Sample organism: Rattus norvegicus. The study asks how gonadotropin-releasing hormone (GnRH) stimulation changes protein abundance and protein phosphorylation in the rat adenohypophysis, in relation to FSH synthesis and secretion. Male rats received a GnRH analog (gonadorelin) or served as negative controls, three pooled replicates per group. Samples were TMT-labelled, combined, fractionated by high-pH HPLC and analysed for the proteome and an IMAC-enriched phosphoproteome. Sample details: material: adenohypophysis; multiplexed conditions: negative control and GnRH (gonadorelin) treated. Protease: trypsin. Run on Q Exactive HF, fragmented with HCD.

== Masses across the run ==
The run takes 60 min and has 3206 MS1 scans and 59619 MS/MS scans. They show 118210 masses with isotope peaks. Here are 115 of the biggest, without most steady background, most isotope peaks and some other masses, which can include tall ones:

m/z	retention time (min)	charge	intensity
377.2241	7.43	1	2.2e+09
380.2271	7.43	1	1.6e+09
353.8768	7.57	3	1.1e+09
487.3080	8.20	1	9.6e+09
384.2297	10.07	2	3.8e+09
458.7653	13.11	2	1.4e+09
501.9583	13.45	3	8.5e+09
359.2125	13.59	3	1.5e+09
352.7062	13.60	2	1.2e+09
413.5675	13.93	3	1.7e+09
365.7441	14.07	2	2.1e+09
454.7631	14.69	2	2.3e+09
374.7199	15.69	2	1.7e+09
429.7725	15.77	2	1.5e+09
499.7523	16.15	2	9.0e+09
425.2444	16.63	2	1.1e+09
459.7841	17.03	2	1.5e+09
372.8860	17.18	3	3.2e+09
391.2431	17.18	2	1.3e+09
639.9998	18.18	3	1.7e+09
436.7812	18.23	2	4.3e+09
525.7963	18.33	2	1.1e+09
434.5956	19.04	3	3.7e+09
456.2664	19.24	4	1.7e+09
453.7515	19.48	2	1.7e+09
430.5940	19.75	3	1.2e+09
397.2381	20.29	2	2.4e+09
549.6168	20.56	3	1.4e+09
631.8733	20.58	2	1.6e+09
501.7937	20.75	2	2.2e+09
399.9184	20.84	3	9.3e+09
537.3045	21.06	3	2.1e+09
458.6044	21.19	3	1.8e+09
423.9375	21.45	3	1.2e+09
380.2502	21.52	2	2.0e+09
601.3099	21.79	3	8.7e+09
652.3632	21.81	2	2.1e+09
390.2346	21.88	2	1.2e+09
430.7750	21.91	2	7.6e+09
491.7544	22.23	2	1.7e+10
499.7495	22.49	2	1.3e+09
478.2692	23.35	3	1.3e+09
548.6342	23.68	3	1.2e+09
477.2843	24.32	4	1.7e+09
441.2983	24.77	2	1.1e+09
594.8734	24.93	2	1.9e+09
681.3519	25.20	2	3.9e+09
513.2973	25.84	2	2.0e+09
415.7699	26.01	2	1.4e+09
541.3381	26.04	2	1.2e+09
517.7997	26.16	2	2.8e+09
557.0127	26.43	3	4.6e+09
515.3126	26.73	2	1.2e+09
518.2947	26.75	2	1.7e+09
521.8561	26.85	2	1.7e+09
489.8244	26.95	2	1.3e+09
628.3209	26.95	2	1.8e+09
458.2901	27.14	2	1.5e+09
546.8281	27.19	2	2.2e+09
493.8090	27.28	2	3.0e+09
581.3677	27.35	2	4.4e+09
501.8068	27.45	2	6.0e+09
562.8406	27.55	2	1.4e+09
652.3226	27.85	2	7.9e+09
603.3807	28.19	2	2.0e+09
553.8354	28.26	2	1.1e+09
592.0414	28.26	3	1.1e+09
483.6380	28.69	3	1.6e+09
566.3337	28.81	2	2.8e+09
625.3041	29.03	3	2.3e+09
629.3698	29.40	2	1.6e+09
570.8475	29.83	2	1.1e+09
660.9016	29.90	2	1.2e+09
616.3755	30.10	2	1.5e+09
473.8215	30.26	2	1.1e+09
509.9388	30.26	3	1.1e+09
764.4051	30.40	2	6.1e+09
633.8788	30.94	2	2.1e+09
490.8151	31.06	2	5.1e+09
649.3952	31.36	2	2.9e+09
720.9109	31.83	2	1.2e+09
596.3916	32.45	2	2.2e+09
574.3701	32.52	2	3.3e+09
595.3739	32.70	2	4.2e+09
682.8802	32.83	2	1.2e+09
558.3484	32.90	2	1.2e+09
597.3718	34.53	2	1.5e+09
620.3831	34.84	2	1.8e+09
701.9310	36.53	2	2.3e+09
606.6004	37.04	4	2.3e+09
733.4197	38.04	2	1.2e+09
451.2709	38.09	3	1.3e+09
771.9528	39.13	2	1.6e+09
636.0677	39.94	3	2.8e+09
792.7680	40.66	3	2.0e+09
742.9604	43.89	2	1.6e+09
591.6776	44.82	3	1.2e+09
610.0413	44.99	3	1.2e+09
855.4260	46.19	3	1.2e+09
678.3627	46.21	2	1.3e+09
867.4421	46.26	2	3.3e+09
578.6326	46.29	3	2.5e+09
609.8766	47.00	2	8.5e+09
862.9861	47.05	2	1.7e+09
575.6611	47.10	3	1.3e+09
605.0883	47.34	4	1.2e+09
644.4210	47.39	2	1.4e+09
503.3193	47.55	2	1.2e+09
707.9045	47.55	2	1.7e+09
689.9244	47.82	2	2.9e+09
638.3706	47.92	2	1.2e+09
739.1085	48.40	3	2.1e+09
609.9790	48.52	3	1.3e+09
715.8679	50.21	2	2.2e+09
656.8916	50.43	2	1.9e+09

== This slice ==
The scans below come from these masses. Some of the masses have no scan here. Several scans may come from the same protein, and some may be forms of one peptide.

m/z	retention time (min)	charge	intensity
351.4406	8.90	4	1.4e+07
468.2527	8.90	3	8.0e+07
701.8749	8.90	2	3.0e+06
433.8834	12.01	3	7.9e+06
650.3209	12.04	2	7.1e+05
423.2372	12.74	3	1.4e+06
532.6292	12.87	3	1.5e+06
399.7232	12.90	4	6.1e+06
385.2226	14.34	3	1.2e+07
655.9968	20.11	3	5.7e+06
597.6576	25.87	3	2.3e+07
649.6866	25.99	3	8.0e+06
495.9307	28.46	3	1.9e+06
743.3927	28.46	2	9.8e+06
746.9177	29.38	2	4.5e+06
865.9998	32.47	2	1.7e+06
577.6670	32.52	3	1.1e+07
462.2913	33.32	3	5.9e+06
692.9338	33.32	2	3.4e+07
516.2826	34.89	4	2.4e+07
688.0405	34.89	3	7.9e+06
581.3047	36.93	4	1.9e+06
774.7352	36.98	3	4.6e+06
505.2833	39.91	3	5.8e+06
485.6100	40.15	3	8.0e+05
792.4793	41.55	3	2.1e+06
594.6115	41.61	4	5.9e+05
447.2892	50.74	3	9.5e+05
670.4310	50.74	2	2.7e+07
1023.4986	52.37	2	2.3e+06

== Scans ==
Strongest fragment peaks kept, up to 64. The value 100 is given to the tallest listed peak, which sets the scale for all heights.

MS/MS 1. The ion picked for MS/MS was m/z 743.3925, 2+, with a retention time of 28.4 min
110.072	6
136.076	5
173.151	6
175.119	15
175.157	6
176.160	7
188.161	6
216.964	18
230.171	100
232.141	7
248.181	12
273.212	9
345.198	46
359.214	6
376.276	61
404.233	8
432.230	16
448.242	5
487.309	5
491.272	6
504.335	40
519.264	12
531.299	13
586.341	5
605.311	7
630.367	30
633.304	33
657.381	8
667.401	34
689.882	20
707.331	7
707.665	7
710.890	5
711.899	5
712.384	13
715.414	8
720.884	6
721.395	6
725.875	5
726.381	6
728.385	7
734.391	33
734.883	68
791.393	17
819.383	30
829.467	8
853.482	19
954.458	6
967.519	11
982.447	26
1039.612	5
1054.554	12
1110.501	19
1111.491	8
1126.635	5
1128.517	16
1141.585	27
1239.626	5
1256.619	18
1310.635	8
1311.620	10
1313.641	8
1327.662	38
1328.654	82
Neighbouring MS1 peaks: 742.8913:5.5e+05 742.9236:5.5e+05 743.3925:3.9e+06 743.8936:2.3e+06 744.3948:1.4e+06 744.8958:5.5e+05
Identified fragments:
376.276,y1
504.335,y2
667.401,y3
853.482,y4
967.519,y5
1054.554,y6
1141.585,y7
345.198,b1
432.230,b2
519.264,b3
633.304,b4
819.383,b5
982.447,b6
1110.501,b7
487.309,y2-NH3
404.233,a2
491.272,a3
605.311,a4
791.393,a5
954.458,a6
734.391,parent-H2O++
734.883,parent-NH3++
136.076,immonium Y
230.171,cleaved tag
Candidate sequences:
  (+229.16)-DSSNWYQK(+229.16) (99%)
Protein: Inositol polyphosphate 5-phosphatase OCRL (Ocrl, D3ZGS3)

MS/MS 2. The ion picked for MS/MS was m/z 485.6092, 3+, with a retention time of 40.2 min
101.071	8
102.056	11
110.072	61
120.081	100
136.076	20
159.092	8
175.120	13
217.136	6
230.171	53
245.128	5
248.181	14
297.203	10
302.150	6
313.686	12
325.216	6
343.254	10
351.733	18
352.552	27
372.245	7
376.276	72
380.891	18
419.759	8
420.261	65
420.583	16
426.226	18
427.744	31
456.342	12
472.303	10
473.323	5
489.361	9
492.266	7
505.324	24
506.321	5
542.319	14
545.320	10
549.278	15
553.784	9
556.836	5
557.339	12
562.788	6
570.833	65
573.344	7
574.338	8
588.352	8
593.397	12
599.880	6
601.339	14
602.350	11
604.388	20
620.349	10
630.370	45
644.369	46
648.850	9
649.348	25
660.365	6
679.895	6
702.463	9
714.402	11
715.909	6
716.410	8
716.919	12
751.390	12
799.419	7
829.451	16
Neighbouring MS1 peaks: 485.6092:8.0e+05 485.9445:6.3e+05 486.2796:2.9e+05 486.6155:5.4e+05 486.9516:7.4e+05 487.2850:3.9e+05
Identified fragments: none made
Candidate sequences: no reliable match

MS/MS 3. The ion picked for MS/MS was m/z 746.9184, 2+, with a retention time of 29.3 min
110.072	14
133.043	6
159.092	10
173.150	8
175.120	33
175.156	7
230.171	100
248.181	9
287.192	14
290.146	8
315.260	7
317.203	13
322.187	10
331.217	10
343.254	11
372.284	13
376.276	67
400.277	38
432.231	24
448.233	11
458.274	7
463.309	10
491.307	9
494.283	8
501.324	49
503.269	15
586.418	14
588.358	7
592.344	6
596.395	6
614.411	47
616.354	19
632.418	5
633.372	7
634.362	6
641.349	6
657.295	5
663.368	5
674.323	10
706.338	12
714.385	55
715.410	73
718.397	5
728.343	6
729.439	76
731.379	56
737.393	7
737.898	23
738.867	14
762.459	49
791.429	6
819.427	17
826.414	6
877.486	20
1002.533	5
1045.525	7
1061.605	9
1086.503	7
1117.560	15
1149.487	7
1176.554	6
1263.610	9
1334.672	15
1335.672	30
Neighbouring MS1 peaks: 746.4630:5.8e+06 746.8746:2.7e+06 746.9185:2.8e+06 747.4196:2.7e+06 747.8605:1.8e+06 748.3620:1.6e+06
Identified fragments:
376.276,y1
491.307,y2
762.459,y5
877.486,y6
1061.605,y8
317.203,b1
432.231,b2
503.269,b3
616.354,b4
731.379,b5
1002.533,b8
1117.560,b9
588.358,a4
230.171,cleaved tag
Candidate sequences:
  (+229.16)-SDALN(+0.98)SAIDK(+229.16) (99%)
Protein: Catenin alpha-1 (Ctnna1, Q5U302)

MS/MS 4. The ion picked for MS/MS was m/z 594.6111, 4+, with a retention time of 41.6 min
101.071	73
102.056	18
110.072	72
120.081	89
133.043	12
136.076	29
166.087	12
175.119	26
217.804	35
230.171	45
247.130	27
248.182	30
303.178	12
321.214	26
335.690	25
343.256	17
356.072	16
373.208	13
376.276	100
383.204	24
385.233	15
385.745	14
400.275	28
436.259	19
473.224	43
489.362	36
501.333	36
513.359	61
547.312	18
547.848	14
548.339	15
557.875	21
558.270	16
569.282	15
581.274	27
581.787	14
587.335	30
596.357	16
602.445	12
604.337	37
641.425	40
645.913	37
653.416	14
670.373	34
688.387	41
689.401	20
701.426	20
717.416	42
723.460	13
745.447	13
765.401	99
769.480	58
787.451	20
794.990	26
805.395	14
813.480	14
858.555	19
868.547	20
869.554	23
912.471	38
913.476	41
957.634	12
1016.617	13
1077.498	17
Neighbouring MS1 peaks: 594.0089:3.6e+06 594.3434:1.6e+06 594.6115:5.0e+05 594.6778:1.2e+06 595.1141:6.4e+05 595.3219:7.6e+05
Identified fragments:
376.276,y1
489.362,y2
602.445,y3
858.555,y5
957.634,y6
547.848,y7++
645.913,y9++
745.447,y11++
794.990,y12++
587.335,b4
688.387,b5
787.451,b6
701.426,y10-NH3++
670.373,b5-H2O
101.071,immonium Q
110.072,immonium H
230.171,cleaved tag
Candidate sequences:
  (+229.16)-TAGQTVVAQPVHVQQLLK(+229.16) (99%)
Protein: E1A-binding protein p400 (Ep400, A0A0G2JU09)
Likely also present: (+229.16)-GIIQQVFPVHEQR [z=3] - y1 175.119, y2 303.178, b2 400.275, b3 513.359, y4 569.282, y6 765.401, b5 769.480, b6 868.547, y7 912.471

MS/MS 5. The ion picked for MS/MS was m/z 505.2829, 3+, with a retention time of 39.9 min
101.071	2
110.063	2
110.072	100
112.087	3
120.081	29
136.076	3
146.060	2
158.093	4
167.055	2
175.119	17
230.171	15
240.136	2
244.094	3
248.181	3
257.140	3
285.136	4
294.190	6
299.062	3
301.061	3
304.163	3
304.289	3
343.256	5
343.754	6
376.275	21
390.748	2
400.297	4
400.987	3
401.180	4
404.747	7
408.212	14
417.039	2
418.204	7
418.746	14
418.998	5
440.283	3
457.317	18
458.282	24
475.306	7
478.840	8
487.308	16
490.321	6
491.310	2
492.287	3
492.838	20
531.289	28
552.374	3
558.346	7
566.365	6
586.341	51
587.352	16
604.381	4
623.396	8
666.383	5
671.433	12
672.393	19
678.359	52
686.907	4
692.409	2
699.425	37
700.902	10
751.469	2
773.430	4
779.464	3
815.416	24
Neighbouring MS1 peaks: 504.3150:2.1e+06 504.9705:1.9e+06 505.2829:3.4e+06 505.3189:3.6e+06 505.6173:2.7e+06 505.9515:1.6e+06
Identified fragments:
175.119,y1
304.163,y2
418.204,y3
531.289,y4
678.359,y5
815.416,y6
408.212,y6++
343.256,b1
458.282,b2
586.341,b3
699.425,b4
418.746,b5++
158.093,y1-NH3
401.180,y3-NH3
257.140,y4-H2O++
558.346,a3
671.433,a4
244.094,int(DQ)
285.136,int(HF)
101.071,immonium Q
110.072,immonium H
112.087,immonium R-NH3
120.081,immonium F
230.171,cleaved tag
Candidate sequences:
  (+229.16)-LDQIHFINER (99%)
Protein: E1A-binding protein p400 (Ep400, A0A0G2JU09)

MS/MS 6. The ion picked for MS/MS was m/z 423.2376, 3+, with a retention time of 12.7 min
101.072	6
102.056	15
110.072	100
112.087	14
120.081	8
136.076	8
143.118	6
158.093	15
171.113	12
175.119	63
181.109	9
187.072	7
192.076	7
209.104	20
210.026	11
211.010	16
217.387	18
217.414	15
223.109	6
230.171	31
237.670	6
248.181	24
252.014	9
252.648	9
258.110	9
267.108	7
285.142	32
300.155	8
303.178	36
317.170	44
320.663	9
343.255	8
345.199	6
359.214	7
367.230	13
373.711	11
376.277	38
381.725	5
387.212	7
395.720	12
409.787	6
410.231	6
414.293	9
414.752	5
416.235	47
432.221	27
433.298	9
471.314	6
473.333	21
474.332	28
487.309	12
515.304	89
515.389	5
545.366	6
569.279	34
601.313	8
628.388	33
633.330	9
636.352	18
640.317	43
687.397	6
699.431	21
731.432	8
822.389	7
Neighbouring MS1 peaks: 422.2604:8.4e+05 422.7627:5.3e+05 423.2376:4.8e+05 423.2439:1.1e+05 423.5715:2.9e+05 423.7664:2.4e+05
Identified fragments:
175.119,y1
303.178,y2
432.221,y3
569.279,y4
285.142,y4++
640.317,y5
320.663,y5++
345.199,b1
416.235,b2
515.304,b3
628.388,b4
699.431,b5
158.093,y1-NH3
487.309,a3
143.118,int(AV-CO)
171.113,int(AV)
181.109,int(AH-CO)
209.104,int(AH)
258.110,int(EQ)
267.108,int(HE)
101.072,immonium Q
102.056,immonium E
110.072,immonium H
112.087,immonium R-NH3
230.171,cleaved tag
Candidate sequences:
  (+229.16)-DAVIAHEQR (99%)
Protein: G-protein signaling modulator 2 (Gpsm2, D3ZCE5)

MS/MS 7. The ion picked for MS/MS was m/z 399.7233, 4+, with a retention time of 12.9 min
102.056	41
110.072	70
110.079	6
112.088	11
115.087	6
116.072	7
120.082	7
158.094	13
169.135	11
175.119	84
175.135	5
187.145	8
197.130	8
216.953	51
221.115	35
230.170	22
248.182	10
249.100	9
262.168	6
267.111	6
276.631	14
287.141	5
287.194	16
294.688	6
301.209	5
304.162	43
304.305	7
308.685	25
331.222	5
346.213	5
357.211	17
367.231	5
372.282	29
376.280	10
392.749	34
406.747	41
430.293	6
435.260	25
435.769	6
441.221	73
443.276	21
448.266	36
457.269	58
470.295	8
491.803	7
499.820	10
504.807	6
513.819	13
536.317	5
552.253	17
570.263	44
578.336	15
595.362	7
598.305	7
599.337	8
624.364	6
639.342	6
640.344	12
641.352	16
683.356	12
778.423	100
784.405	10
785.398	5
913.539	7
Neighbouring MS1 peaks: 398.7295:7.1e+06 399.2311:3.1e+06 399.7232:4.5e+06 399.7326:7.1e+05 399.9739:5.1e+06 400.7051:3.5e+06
Identified fragments:
175.119,y1
304.162,y2
441.221,y3
221.115,y3++
570.263,y4
683.356,y5
784.405,y6
308.685,b3++
357.211,b4++
406.747,b5++
913.539,b6
457.269,b6++
513.819,b7++
578.336,b8++
158.094,y1-NH3
287.141,y2-NH3
552.253,y4-H2O
276.631,y4-H2O++
470.295,b2-NH3
599.337,b3-NH3
448.266,b6-H2O++
504.807,b7-H2O++
169.135,int(PV-CO)
197.130,int(PV)
249.100,int(EH-H2O)
267.111,int(EH)
102.056,immonium E
110.072,immonium H
112.088,immonium R-NH3
230.170,cleaved tag
Candidate sequences:
  (+229.16)-RTEPVTLEHER (98%)
Protein: Lysophosphatidylserine lipase ABHD12 (Abhd12, Q6AYT7)

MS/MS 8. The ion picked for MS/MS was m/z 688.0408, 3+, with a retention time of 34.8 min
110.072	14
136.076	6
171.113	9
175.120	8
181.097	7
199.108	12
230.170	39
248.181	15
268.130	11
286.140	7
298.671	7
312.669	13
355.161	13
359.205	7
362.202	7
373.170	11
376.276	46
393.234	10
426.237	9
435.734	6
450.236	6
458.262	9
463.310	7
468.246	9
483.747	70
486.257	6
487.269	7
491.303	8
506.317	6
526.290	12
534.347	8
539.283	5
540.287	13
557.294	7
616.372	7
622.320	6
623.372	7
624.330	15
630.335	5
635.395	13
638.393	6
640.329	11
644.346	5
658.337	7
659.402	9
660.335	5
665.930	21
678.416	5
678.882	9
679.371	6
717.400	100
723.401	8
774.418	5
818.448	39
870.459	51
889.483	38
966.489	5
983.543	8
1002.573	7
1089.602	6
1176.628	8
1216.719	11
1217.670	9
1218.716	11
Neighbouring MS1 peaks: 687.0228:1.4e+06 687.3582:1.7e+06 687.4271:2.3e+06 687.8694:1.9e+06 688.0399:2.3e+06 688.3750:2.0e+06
Identified fragments:
175.120,y1
870.459,y7
435.734,y7++
983.543,y8
487.269,b2
624.330,b3
312.669,b3++
723.401,b4
362.202,b4++
426.237,b5++
966.489,b6
483.747,b6++
540.287,b7++
110.072,immonium H
230.170,cleaved tag
Candidate sequences:
  (+229.16)-EQHVQDIIPINSHFR (99%)
Protein: Inositol polyphosphate 5-phosphatase OCRL (Ocrl, D3ZGS3)

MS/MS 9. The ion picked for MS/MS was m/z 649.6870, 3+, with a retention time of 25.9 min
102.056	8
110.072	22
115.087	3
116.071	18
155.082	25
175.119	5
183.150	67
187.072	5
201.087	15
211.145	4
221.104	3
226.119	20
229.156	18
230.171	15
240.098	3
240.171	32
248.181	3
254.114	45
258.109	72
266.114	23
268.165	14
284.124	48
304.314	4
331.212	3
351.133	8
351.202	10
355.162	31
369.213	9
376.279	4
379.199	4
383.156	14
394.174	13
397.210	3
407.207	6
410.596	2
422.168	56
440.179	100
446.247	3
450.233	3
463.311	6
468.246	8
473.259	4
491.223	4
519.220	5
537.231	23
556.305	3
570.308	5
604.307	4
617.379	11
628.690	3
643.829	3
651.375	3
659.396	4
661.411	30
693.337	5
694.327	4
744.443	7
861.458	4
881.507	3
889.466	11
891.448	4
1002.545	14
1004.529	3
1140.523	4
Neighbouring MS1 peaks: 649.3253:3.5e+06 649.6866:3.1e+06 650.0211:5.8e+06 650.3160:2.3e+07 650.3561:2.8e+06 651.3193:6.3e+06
Identified fragments:
376.279,y1
463.311,y2
661.411,y4
331.212,y4++
473.259,b2
693.337,b4
889.466,b6
1002.545,b7
570.308,b8++
643.829,b9++
881.507,y6-CH4SO
102.056,immonium E
110.072,immonium H
230.171,cleaved tag
Candidate sequences:
  (+229.16)-NEYGPVLHM(+15.99)PTSK(+229.16) (90%)
Protein: Pleiotropic regulator 1 (Plrg1, Q9WUC8)

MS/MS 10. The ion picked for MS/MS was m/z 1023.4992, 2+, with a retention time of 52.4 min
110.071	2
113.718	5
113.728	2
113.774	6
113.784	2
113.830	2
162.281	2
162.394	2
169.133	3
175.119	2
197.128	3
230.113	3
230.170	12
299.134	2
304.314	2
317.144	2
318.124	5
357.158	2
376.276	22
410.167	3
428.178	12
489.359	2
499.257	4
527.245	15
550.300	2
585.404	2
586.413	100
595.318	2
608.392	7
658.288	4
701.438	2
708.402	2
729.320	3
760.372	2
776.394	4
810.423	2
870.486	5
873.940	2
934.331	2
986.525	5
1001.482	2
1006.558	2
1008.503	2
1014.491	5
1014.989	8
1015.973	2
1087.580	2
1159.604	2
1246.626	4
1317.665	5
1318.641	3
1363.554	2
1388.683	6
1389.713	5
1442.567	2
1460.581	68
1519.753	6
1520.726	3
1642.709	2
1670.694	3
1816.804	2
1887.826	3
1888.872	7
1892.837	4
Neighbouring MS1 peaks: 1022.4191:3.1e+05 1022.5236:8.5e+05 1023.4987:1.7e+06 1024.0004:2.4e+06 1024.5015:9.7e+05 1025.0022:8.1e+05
Identified fragments: none made
Candidate sequences: unidentified

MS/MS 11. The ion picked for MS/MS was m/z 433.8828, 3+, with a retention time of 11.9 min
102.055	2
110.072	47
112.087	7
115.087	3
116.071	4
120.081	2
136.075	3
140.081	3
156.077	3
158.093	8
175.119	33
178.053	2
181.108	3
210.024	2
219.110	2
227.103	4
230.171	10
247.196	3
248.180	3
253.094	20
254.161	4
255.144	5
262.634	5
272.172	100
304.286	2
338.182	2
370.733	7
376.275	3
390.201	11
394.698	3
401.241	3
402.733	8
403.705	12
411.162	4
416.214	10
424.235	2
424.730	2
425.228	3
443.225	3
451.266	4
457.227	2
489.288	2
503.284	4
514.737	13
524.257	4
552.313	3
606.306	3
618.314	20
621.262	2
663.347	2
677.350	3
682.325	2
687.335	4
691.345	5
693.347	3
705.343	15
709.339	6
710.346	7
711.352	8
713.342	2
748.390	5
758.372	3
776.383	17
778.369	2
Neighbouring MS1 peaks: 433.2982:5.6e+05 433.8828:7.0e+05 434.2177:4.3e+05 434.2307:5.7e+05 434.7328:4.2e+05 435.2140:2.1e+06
Identified fragments:
175.119,y1
272.172,y2
524.257,y4
262.634,y4++
682.325,y6
390.201,b1
503.284,b2
618.314,b3
705.343,b4
776.383,b5
457.227,b6++
514.737,b7++
158.093,y1-NH3
254.161,y2-H2O
255.144,y2-NH3
687.335,b4-H2O
758.372,b5-H2O
677.350,a4
748.390,a5
253.094,int(HD)
411.162,int(DSAH)
110.072,immonium H
112.087,immonium R-NH3
230.171,cleaved tag
Candidate sequences:
  (+229.16)-C(+57.02)LDSAHDPR (99%)
Protein: Inositol polyphosphate 5-phosphatase OCRL (Ocrl, D3ZGS3)

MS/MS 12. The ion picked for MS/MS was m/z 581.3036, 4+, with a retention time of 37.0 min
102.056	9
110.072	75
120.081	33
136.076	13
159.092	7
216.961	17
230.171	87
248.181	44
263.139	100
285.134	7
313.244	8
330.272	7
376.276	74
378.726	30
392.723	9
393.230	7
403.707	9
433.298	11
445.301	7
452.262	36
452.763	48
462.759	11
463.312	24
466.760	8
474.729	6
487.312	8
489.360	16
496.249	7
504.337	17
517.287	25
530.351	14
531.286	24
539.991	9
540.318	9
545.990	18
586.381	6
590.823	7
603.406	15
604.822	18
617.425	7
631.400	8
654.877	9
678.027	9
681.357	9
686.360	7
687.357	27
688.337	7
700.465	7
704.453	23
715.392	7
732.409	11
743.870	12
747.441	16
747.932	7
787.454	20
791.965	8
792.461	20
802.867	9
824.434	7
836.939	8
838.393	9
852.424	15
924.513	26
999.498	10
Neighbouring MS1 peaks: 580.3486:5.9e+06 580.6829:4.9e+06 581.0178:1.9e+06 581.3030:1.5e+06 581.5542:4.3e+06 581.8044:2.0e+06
Identified fragments:
376.276,y1
463.312,y2
681.357,y10++
688.337,b4
802.867,b12++
838.393,b13++
445.301,y2-H2O
700.465,y5-H2O
102.056,immonium E
110.072,immonium H
136.076,immonium Y
230.171,cleaved tag
Candidate sequences:
  (+229.16)-DVEDSSVIHYDDAAISK(+229.16) (90%)
Protein: Chromodomain-helicase-DNA-binding protein 5 (Chd5, D3ZD32)

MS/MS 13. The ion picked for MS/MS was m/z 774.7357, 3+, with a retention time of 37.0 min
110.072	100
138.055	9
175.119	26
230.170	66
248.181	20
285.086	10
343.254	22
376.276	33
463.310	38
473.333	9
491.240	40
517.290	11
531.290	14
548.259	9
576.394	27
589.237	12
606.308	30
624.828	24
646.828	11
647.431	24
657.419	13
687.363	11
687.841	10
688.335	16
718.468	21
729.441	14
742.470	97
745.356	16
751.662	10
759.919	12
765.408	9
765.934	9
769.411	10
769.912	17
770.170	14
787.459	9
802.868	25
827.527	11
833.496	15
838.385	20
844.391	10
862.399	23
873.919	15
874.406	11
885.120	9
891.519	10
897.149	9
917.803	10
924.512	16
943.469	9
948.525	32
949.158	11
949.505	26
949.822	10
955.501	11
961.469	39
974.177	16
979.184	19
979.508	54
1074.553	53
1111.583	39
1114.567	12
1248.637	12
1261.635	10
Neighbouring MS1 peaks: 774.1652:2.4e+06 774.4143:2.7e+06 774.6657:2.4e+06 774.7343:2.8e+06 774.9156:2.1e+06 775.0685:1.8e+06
Same neutral mass as scan 12, at another charge and at about the same time. Recurring here: that scan's b4, b12++, b13++, y1 and y2.
Identified fragments:
376.276,y1
463.310,y2
576.394,y3
647.431,y4
718.468,y5
833.496,y6
948.525,y7
1111.583,y8
1248.637,y9
624.828,y9++
688.335,b4
862.399,b6
961.469,b7
1074.553,b8
606.308,b9++
687.841,b10++
745.356,b11++
802.868,b12++
838.385,b13++
765.408,y12-H2O++
844.391,b6-H2O
943.469,b7-H2O
110.072,immonium H
230.170,cleaved tag
Candidate sequences:
  (+229.16)-DVEDSSVIHYDDAAISK(+229.16) (99%)
Protein: Chromodomain-helicase-DNA-binding protein 5 (Chd5, D3ZD32)

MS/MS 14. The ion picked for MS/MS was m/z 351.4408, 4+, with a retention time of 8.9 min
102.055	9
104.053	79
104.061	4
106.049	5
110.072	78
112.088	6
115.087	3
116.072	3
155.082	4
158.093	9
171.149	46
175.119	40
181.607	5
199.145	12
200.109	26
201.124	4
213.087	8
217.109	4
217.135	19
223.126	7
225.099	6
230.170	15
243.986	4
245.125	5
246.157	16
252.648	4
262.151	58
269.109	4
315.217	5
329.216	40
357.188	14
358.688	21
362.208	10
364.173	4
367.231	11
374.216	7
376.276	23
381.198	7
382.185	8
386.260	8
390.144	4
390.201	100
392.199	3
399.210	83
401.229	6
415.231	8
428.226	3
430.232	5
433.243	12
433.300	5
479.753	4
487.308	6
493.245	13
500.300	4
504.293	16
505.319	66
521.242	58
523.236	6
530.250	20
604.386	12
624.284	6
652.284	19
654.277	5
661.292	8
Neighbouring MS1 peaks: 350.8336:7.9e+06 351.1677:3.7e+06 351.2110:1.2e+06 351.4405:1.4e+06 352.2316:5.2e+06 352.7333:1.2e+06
Identified fragments:
175.119,y1
246.157,y2
374.216,y3
367.231,b1
504.293,b2
252.648,b2++
358.688,b4++
415.231,b5++
479.753,b6++
158.093,y1-NH3
357.188,y3-NH3
428.226,y4-NH3
102.055,immonium E
110.072,immonium H
112.088,immonium R-NH3
230.170,cleaved tag
Candidate sequences:
  (+229.16)-HHPDLEAQAR (99%)
Protein: Neurosecretory protein VGF (Vgf, P20156)

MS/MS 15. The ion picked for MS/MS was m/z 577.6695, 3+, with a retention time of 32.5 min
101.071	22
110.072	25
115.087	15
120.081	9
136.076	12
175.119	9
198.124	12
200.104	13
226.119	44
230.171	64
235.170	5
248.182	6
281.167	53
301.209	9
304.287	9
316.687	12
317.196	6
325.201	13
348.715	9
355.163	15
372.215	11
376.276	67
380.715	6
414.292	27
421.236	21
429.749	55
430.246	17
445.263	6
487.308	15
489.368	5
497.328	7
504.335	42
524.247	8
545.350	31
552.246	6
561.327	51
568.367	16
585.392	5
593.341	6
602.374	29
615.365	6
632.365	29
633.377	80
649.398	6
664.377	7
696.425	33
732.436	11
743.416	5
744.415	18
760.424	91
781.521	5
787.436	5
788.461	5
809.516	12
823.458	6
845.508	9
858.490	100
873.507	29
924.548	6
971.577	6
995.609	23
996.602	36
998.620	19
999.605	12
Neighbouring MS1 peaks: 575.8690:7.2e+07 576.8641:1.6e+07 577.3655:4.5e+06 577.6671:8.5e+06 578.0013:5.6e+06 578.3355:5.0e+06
Identified fragments:
376.276,y1
504.335,y2
633.377,y3
317.196,y3++
858.490,y5
429.749,y5++
971.577,y6
301.209,b1
414.292,b2
561.327,b3
632.365,b4
760.424,b5
873.507,b6
487.308,y2-NH3
615.365,y3-H2O
744.415,y4-NH3
372.215,y4-H2O++
421.236,y5-NH3++
497.328,b3-CH4SO
568.367,b4-CH4SO
696.425,b5-CH4SO
845.508,a6
198.124,int(PQ-CO)
200.104,int(AQ)
226.119,int(PQ)
355.163,int(PQE)
101.071,immonium Q
230.171,cleaved tag
Candidate sequences:
  (+229.16)-AIM(+15.99)AQLPQEQK(+229.16) (99%)
Protein: Catenin alpha-1 (Ctnna1, Q5U302)

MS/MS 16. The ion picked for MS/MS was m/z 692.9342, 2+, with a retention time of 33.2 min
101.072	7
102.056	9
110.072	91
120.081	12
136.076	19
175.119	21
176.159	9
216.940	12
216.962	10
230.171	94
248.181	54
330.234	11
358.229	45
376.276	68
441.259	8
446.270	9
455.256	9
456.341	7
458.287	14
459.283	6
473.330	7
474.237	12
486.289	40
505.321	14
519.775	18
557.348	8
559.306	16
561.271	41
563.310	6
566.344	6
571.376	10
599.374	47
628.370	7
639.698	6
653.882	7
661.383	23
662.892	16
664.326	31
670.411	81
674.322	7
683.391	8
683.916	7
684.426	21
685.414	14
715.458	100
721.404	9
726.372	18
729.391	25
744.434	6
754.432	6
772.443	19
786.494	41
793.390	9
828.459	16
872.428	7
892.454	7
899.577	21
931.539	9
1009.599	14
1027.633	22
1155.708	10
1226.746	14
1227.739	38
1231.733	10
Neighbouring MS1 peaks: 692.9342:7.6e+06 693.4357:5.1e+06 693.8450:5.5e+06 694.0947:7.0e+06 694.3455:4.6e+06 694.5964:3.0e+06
Identified fragments:
376.276,y1
505.321,y2
715.458,y4
786.494,y5
899.577,y6
1027.633,y7
358.229,b1
486.289,b2
599.374,b3
670.411,b4
1009.599,b7
330.234,a1
571.376,a3
684.426,parent-NH3++
101.072,immonium Q
102.056,immonium E
230.171,cleaved tag
Candidate sequences:
  (+229.16)-QQLAPLEK(+229.16) (99%)
Protein: Calcium uniporter protein (Mcu, A6K3V1)
Likely also present: (+229.16)-EVVAGSHELGQDYEHVTM(+15.99)LQER [z=4] - y1 175.119, b3 557.348, b5 685.414, b6 772.443, y6 793.390, y7 892.454

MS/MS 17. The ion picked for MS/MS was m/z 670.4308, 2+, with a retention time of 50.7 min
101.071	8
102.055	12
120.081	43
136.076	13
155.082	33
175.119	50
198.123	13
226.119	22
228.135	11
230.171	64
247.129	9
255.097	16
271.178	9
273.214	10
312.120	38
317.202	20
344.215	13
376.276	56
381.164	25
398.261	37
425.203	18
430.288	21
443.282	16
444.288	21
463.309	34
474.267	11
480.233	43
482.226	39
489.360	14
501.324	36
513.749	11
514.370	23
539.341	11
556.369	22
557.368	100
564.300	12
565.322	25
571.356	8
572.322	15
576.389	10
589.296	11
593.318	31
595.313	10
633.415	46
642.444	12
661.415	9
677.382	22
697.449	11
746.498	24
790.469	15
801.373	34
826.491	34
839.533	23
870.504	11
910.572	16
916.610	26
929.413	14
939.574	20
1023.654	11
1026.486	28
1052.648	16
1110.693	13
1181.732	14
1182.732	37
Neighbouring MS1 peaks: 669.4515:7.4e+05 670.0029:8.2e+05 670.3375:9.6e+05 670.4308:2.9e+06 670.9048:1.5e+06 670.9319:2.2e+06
Identified fragments:
175.119,y1
514.370,y4
839.533,y7
910.572,y8
1023.654,y9
317.202,b1
430.288,b2
501.324,b3
697.449,b5
826.491,b6
939.574,b7
1052.648,b8
271.178,y2-NH3
661.415,parent-H2O++
102.055,immonium E
230.171,cleaved tag
Candidate sequences:
  (+229.16)-SLAPVELLLR (99%)
Protein: Serine/threonine-protein kinase N1 (Pkn1, Q63433)

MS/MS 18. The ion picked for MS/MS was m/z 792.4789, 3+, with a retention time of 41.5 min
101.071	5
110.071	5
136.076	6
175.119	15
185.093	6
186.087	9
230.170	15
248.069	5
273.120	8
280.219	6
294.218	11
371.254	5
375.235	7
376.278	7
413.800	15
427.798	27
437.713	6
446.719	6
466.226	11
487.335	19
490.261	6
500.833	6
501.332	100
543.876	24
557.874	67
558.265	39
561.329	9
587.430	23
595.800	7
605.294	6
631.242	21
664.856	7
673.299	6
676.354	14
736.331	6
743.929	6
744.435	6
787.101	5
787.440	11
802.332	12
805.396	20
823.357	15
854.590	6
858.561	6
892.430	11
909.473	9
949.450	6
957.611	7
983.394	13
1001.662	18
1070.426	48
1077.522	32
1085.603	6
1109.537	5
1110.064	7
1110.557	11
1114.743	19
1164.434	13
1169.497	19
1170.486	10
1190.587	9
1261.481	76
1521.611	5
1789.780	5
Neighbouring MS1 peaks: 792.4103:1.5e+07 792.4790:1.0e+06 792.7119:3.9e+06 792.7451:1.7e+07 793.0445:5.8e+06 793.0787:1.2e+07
Same neutral mass as scan 4, at another charge and at about the same time. The peaks in common include that scan's b6, y1 and y5.
Identified fragments:
376.278,y1
858.561,y5
957.611,y6
787.440,b6
1085.603,b9
110.071,immonium H
Candidate sequences:
  (+229.16)-TAGQTVVAQPVHVQQLLK(+229.16) (70%)
  anything else (30%)
Protein: E1A-binding protein p400 (Ep400, A0A0G2JU09), if the peptide is right

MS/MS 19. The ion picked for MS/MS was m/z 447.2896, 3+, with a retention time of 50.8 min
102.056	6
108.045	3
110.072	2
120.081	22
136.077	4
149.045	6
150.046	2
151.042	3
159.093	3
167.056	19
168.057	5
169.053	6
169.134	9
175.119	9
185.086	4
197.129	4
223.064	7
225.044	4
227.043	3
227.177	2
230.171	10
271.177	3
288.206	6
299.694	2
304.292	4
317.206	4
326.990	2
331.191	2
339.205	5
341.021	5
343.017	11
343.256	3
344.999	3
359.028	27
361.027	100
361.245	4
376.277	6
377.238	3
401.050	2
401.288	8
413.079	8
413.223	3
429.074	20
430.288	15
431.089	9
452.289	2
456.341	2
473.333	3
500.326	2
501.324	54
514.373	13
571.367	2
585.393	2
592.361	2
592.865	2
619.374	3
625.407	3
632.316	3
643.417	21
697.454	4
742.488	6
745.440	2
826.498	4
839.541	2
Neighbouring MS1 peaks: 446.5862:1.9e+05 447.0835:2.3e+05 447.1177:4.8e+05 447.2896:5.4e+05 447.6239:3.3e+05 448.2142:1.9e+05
The same neutral mass as scan 17, in a different charge state and at about the same time. Recurring here: that scan's b1, b2, b3, b5, b6, y1, y4 and y7.
Identified fragments:
175.119,y1
288.206,y2
401.288,y3
514.373,y4
643.417,y5
742.488,y6
839.541,y7
317.206,b1
430.288,b2
501.324,b3
697.454,b5
826.498,b6
271.177,y2-NH3
625.407,y5-H2O
473.333,a3
102.056,immonium E
230.171,cleaved tag
Candidate sequences:
  (+229.16)-SLAPVELLLR (99%)
Protein: Serine/threonine-protein kinase N1 (Pkn1, Q63433)

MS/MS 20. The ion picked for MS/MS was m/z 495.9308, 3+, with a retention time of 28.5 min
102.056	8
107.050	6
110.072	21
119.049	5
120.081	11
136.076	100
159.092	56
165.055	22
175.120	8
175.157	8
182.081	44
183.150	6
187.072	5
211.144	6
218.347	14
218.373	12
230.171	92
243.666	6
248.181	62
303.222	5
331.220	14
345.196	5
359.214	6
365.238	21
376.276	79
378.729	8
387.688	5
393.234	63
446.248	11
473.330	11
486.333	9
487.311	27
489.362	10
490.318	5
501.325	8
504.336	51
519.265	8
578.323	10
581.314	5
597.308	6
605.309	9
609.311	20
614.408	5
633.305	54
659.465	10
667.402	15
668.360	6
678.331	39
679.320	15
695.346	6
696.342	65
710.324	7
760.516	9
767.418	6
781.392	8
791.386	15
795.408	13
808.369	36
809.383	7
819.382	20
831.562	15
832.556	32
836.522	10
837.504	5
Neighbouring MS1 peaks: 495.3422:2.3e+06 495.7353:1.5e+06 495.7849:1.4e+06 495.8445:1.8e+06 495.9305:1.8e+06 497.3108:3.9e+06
Same neutral mass as scan 1, at another charge and at about the same time. The peaks in common include that scan's b1, b3, b4, b5, y1, y2 and y3.
Identified fragments:
376.276,y1
504.336,y2
667.402,y3
345.196,b1
519.265,b3
633.305,b4
819.382,b5
487.311,y2-NH3
605.309,a4
791.386,a5
136.076,immonium Y
159.092,immonium W
230.171,cleaved tag
Candidate sequences:
  (+229.16)-DSSNWYQK(+229.16) (99%)
Protein: Inositol polyphosphate 5-phosphatase OCRL (Ocrl, D3ZGS3)

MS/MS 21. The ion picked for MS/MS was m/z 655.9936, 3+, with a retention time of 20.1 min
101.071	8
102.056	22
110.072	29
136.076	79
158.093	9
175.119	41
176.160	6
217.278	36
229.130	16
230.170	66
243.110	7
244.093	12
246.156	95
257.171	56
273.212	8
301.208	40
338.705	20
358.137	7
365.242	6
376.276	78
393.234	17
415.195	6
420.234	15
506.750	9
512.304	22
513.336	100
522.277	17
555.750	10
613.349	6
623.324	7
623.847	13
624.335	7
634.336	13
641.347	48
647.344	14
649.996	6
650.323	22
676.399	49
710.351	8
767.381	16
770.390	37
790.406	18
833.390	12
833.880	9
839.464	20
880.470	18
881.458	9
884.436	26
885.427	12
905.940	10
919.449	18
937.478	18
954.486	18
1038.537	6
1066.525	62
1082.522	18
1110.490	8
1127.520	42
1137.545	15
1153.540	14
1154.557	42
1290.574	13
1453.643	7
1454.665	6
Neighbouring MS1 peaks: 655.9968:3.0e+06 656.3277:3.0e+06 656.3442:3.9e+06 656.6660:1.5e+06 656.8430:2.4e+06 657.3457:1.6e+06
Identified fragments:
376.276,y1
513.336,y2
257.171,y2++
676.399,y3
338.705,y3++
839.464,y4
420.234,y4++
954.486,y5
1454.665,y9
833.390,y11++
301.208,b1
512.304,b3
641.347,b4
770.390,b5
884.436,b6
1127.520,b8
1290.574,b9
1453.643,b10
1110.490,b8-NH3
273.212,a1
613.349,a4
649.996,parent-H2O+++
650.323,parent-NH3+++
243.110,int(NQ)
244.093,int(NE)
358.137,int(NQD)
101.071,immonium Q
102.056,immonium E
110.072,immonium H
136.076,immonium Y
230.170,cleaved tag
Candidate sequences:
  (+229.16)-APNEENQDYYHK(+229.16) (99%)
Protein: E1A-binding protein p400 (Ep400, A0A0G2JU09)
Likely also present: (+229.16)-YETSGIGEAR [z=2] - y1 175.119, y2 246.156, b2 522.277, b3 623.324, b5 767.381, y8 790.406, y9 919.449, b7 937.478, b8 1066.525

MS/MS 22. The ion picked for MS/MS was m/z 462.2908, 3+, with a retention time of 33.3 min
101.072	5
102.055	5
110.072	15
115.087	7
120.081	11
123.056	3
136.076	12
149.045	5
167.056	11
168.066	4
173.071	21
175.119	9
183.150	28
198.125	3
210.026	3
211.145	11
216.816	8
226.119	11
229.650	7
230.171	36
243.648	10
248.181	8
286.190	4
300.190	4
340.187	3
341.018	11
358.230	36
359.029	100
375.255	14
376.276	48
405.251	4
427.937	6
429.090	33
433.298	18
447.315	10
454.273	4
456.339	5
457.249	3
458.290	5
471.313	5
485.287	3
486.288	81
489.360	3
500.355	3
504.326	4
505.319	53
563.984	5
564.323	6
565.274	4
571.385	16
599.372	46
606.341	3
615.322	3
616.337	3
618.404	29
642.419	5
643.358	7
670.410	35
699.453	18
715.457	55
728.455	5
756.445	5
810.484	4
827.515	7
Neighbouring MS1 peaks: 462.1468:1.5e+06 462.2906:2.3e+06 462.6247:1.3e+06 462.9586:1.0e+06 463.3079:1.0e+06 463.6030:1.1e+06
Same neutral mass as scan 16, at another charge and at about the same time. The peaks in common include scan 16's b1, b2, b3, b4, y1, y2 and y4.
Identified fragments:
376.276,y1
505.319,y2
618.404,y3
715.457,y4
358.230,b1
486.288,b2
599.372,b3
670.410,b4
458.290,a2
642.419,a4
183.150,int(PL-CO)
211.145,int(PL)
340.187,int(PLE)
101.072,immonium Q
102.055,immonium E
230.171,cleaved tag
Candidate sequences:
  (+229.16)-QQLAPLEK(+229.16) (99%)
Protein: Calcium uniporter protein (Mcu, A6K3V1)

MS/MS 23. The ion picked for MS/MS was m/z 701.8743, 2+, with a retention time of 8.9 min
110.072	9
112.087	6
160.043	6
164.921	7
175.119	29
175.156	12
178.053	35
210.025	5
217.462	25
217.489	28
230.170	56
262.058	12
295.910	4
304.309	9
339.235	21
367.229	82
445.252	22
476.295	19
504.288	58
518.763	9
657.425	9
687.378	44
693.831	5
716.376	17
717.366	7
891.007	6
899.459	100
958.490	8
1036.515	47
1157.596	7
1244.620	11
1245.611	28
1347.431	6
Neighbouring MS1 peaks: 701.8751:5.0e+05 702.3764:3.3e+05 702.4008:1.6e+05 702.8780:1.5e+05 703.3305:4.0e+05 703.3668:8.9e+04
The same neutral mass as scan 14, in a different charge state and at about the same time. The peaks in common include scan 14's b1, b2 and y1.
Identified fragments:
175.119,y1
445.252,y4
687.378,y6
899.459,y8
1036.515,y9
518.763,y9++
367.229,b1
504.288,b2
716.376,b4
958.490,b6
1157.596,b8
339.235,a1
476.295,a2
110.072,immonium H
112.087,immonium R-NH3
230.170,cleaved tag
Candidate sequences:
  (+229.16)-HHPDLEAQAR (99%)
Protein: Neurosecretory protein VGF (Vgf, P20156)

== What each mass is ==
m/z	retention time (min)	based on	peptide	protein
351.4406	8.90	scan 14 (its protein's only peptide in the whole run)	(+229.16)-HHPDLEAQAR	Vgf (rests on one peptide)
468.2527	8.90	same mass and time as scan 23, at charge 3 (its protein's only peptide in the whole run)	(+229.16)-HHPDLEAQAR	Vgf (rests on one peptide)
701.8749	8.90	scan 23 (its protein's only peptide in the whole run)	(+229.16)-HHPDLEAQAR	Vgf (rests on one peptide)
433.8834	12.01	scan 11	(+229.16)-C(+57.02)LDSAHDPR	Ocrl
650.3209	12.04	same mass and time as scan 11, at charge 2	(+229.16)-C(+57.02)LDSAHDPR	Ocrl
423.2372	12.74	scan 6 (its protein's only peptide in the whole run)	(+229.16)-DAVIAHEQR	Gpsm2 (rests on one peptide)
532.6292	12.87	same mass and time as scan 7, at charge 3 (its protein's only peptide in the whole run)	(+229.16)-RTEPVTLEHER	Abhd12 (rests on one peptide)
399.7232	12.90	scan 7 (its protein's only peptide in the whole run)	(+229.16)-RTEPVTLEHER	Abhd12 (rests on one peptide)
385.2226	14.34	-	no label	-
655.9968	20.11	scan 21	(+229.16)-APNEENQDYYHK(+229.16)	Ep400
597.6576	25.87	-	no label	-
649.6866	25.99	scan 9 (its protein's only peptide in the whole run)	(+229.16)-NEYGPVLHM(+15.99)PTSK(+229.16)	Plrg1 (rests on one peptide)
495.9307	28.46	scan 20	(+229.16)-DSSNWYQK(+229.16)	Ocrl
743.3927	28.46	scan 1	(+229.16)-DSSNWYQK(+229.16)	Ocrl
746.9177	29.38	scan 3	(+229.16)-SDALN(+0.98)SAIDK(+229.16)	Ctnna1
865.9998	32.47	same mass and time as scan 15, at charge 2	(+229.16)-AIM(+15.99)AQLPQEQK(+229.16)	Ctnna1
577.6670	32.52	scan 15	(+229.16)-AIM(+15.99)AQLPQEQK(+229.16)	Ctnna1
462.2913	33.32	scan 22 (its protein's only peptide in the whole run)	(+229.16)-QQLAPLEK(+229.16)	Mcu (rests on one peptide)
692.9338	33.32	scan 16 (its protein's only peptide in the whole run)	(+229.16)-QQLAPLEK(+229.16)	Mcu (rests on one peptide)
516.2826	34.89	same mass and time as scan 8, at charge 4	(+229.16)-EQHVQDIIPINSHFR	Ocrl
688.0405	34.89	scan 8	(+229.16)-EQHVQDIIPINSHFR	Ocrl
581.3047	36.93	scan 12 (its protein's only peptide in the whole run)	(+229.16)-DVEDSSVIHYDDAAISK(+229.16)	Chd5 (rests on one peptide)
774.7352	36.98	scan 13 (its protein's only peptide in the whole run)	(+229.16)-DVEDSSVIHYDDAAISK(+229.16)	Chd5 (rests on one peptide)
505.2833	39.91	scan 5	(+229.16)-LDQIHFINER	Ep400
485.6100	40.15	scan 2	no label	-
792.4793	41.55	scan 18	(+229.16)-TAGQTVVAQPVHVQQLLK(+229.16) (uncertain)	Ep400, if the peptide is right
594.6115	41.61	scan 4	(+229.16)-TAGQTVVAQPVHVQQLLK(+229.16)	Ep400
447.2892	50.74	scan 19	(+229.16)-SLAPVELLLR	Pkn1
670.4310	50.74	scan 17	(+229.16)-SLAPVELLLR	Pkn1
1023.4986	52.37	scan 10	no label	-

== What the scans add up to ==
- Scans 1, 8, 11 and 20: 3 peptides of Inositol polyphosphate 5-phosphatase OCRL (Ocrl, D3ZGS3). These scans cover residues 52-66, 131-138 and 812-820 of its 902 residues.
- Scans 3 and 15: 2 peptides of Catenin alpha-1 (Ctnna1, Q5U302). These scans cover residues 377-386 and 687-697 of its 922 residues.
- Scans 4, 5 and 21: 3 peptides of E1A-binding protein p400 (Ep400, A0A0G2JU09). These scans cover residues 1279-1290, 1749-1758 and 2944-2961 of its 3152 residues. Scan 18 may belong here too.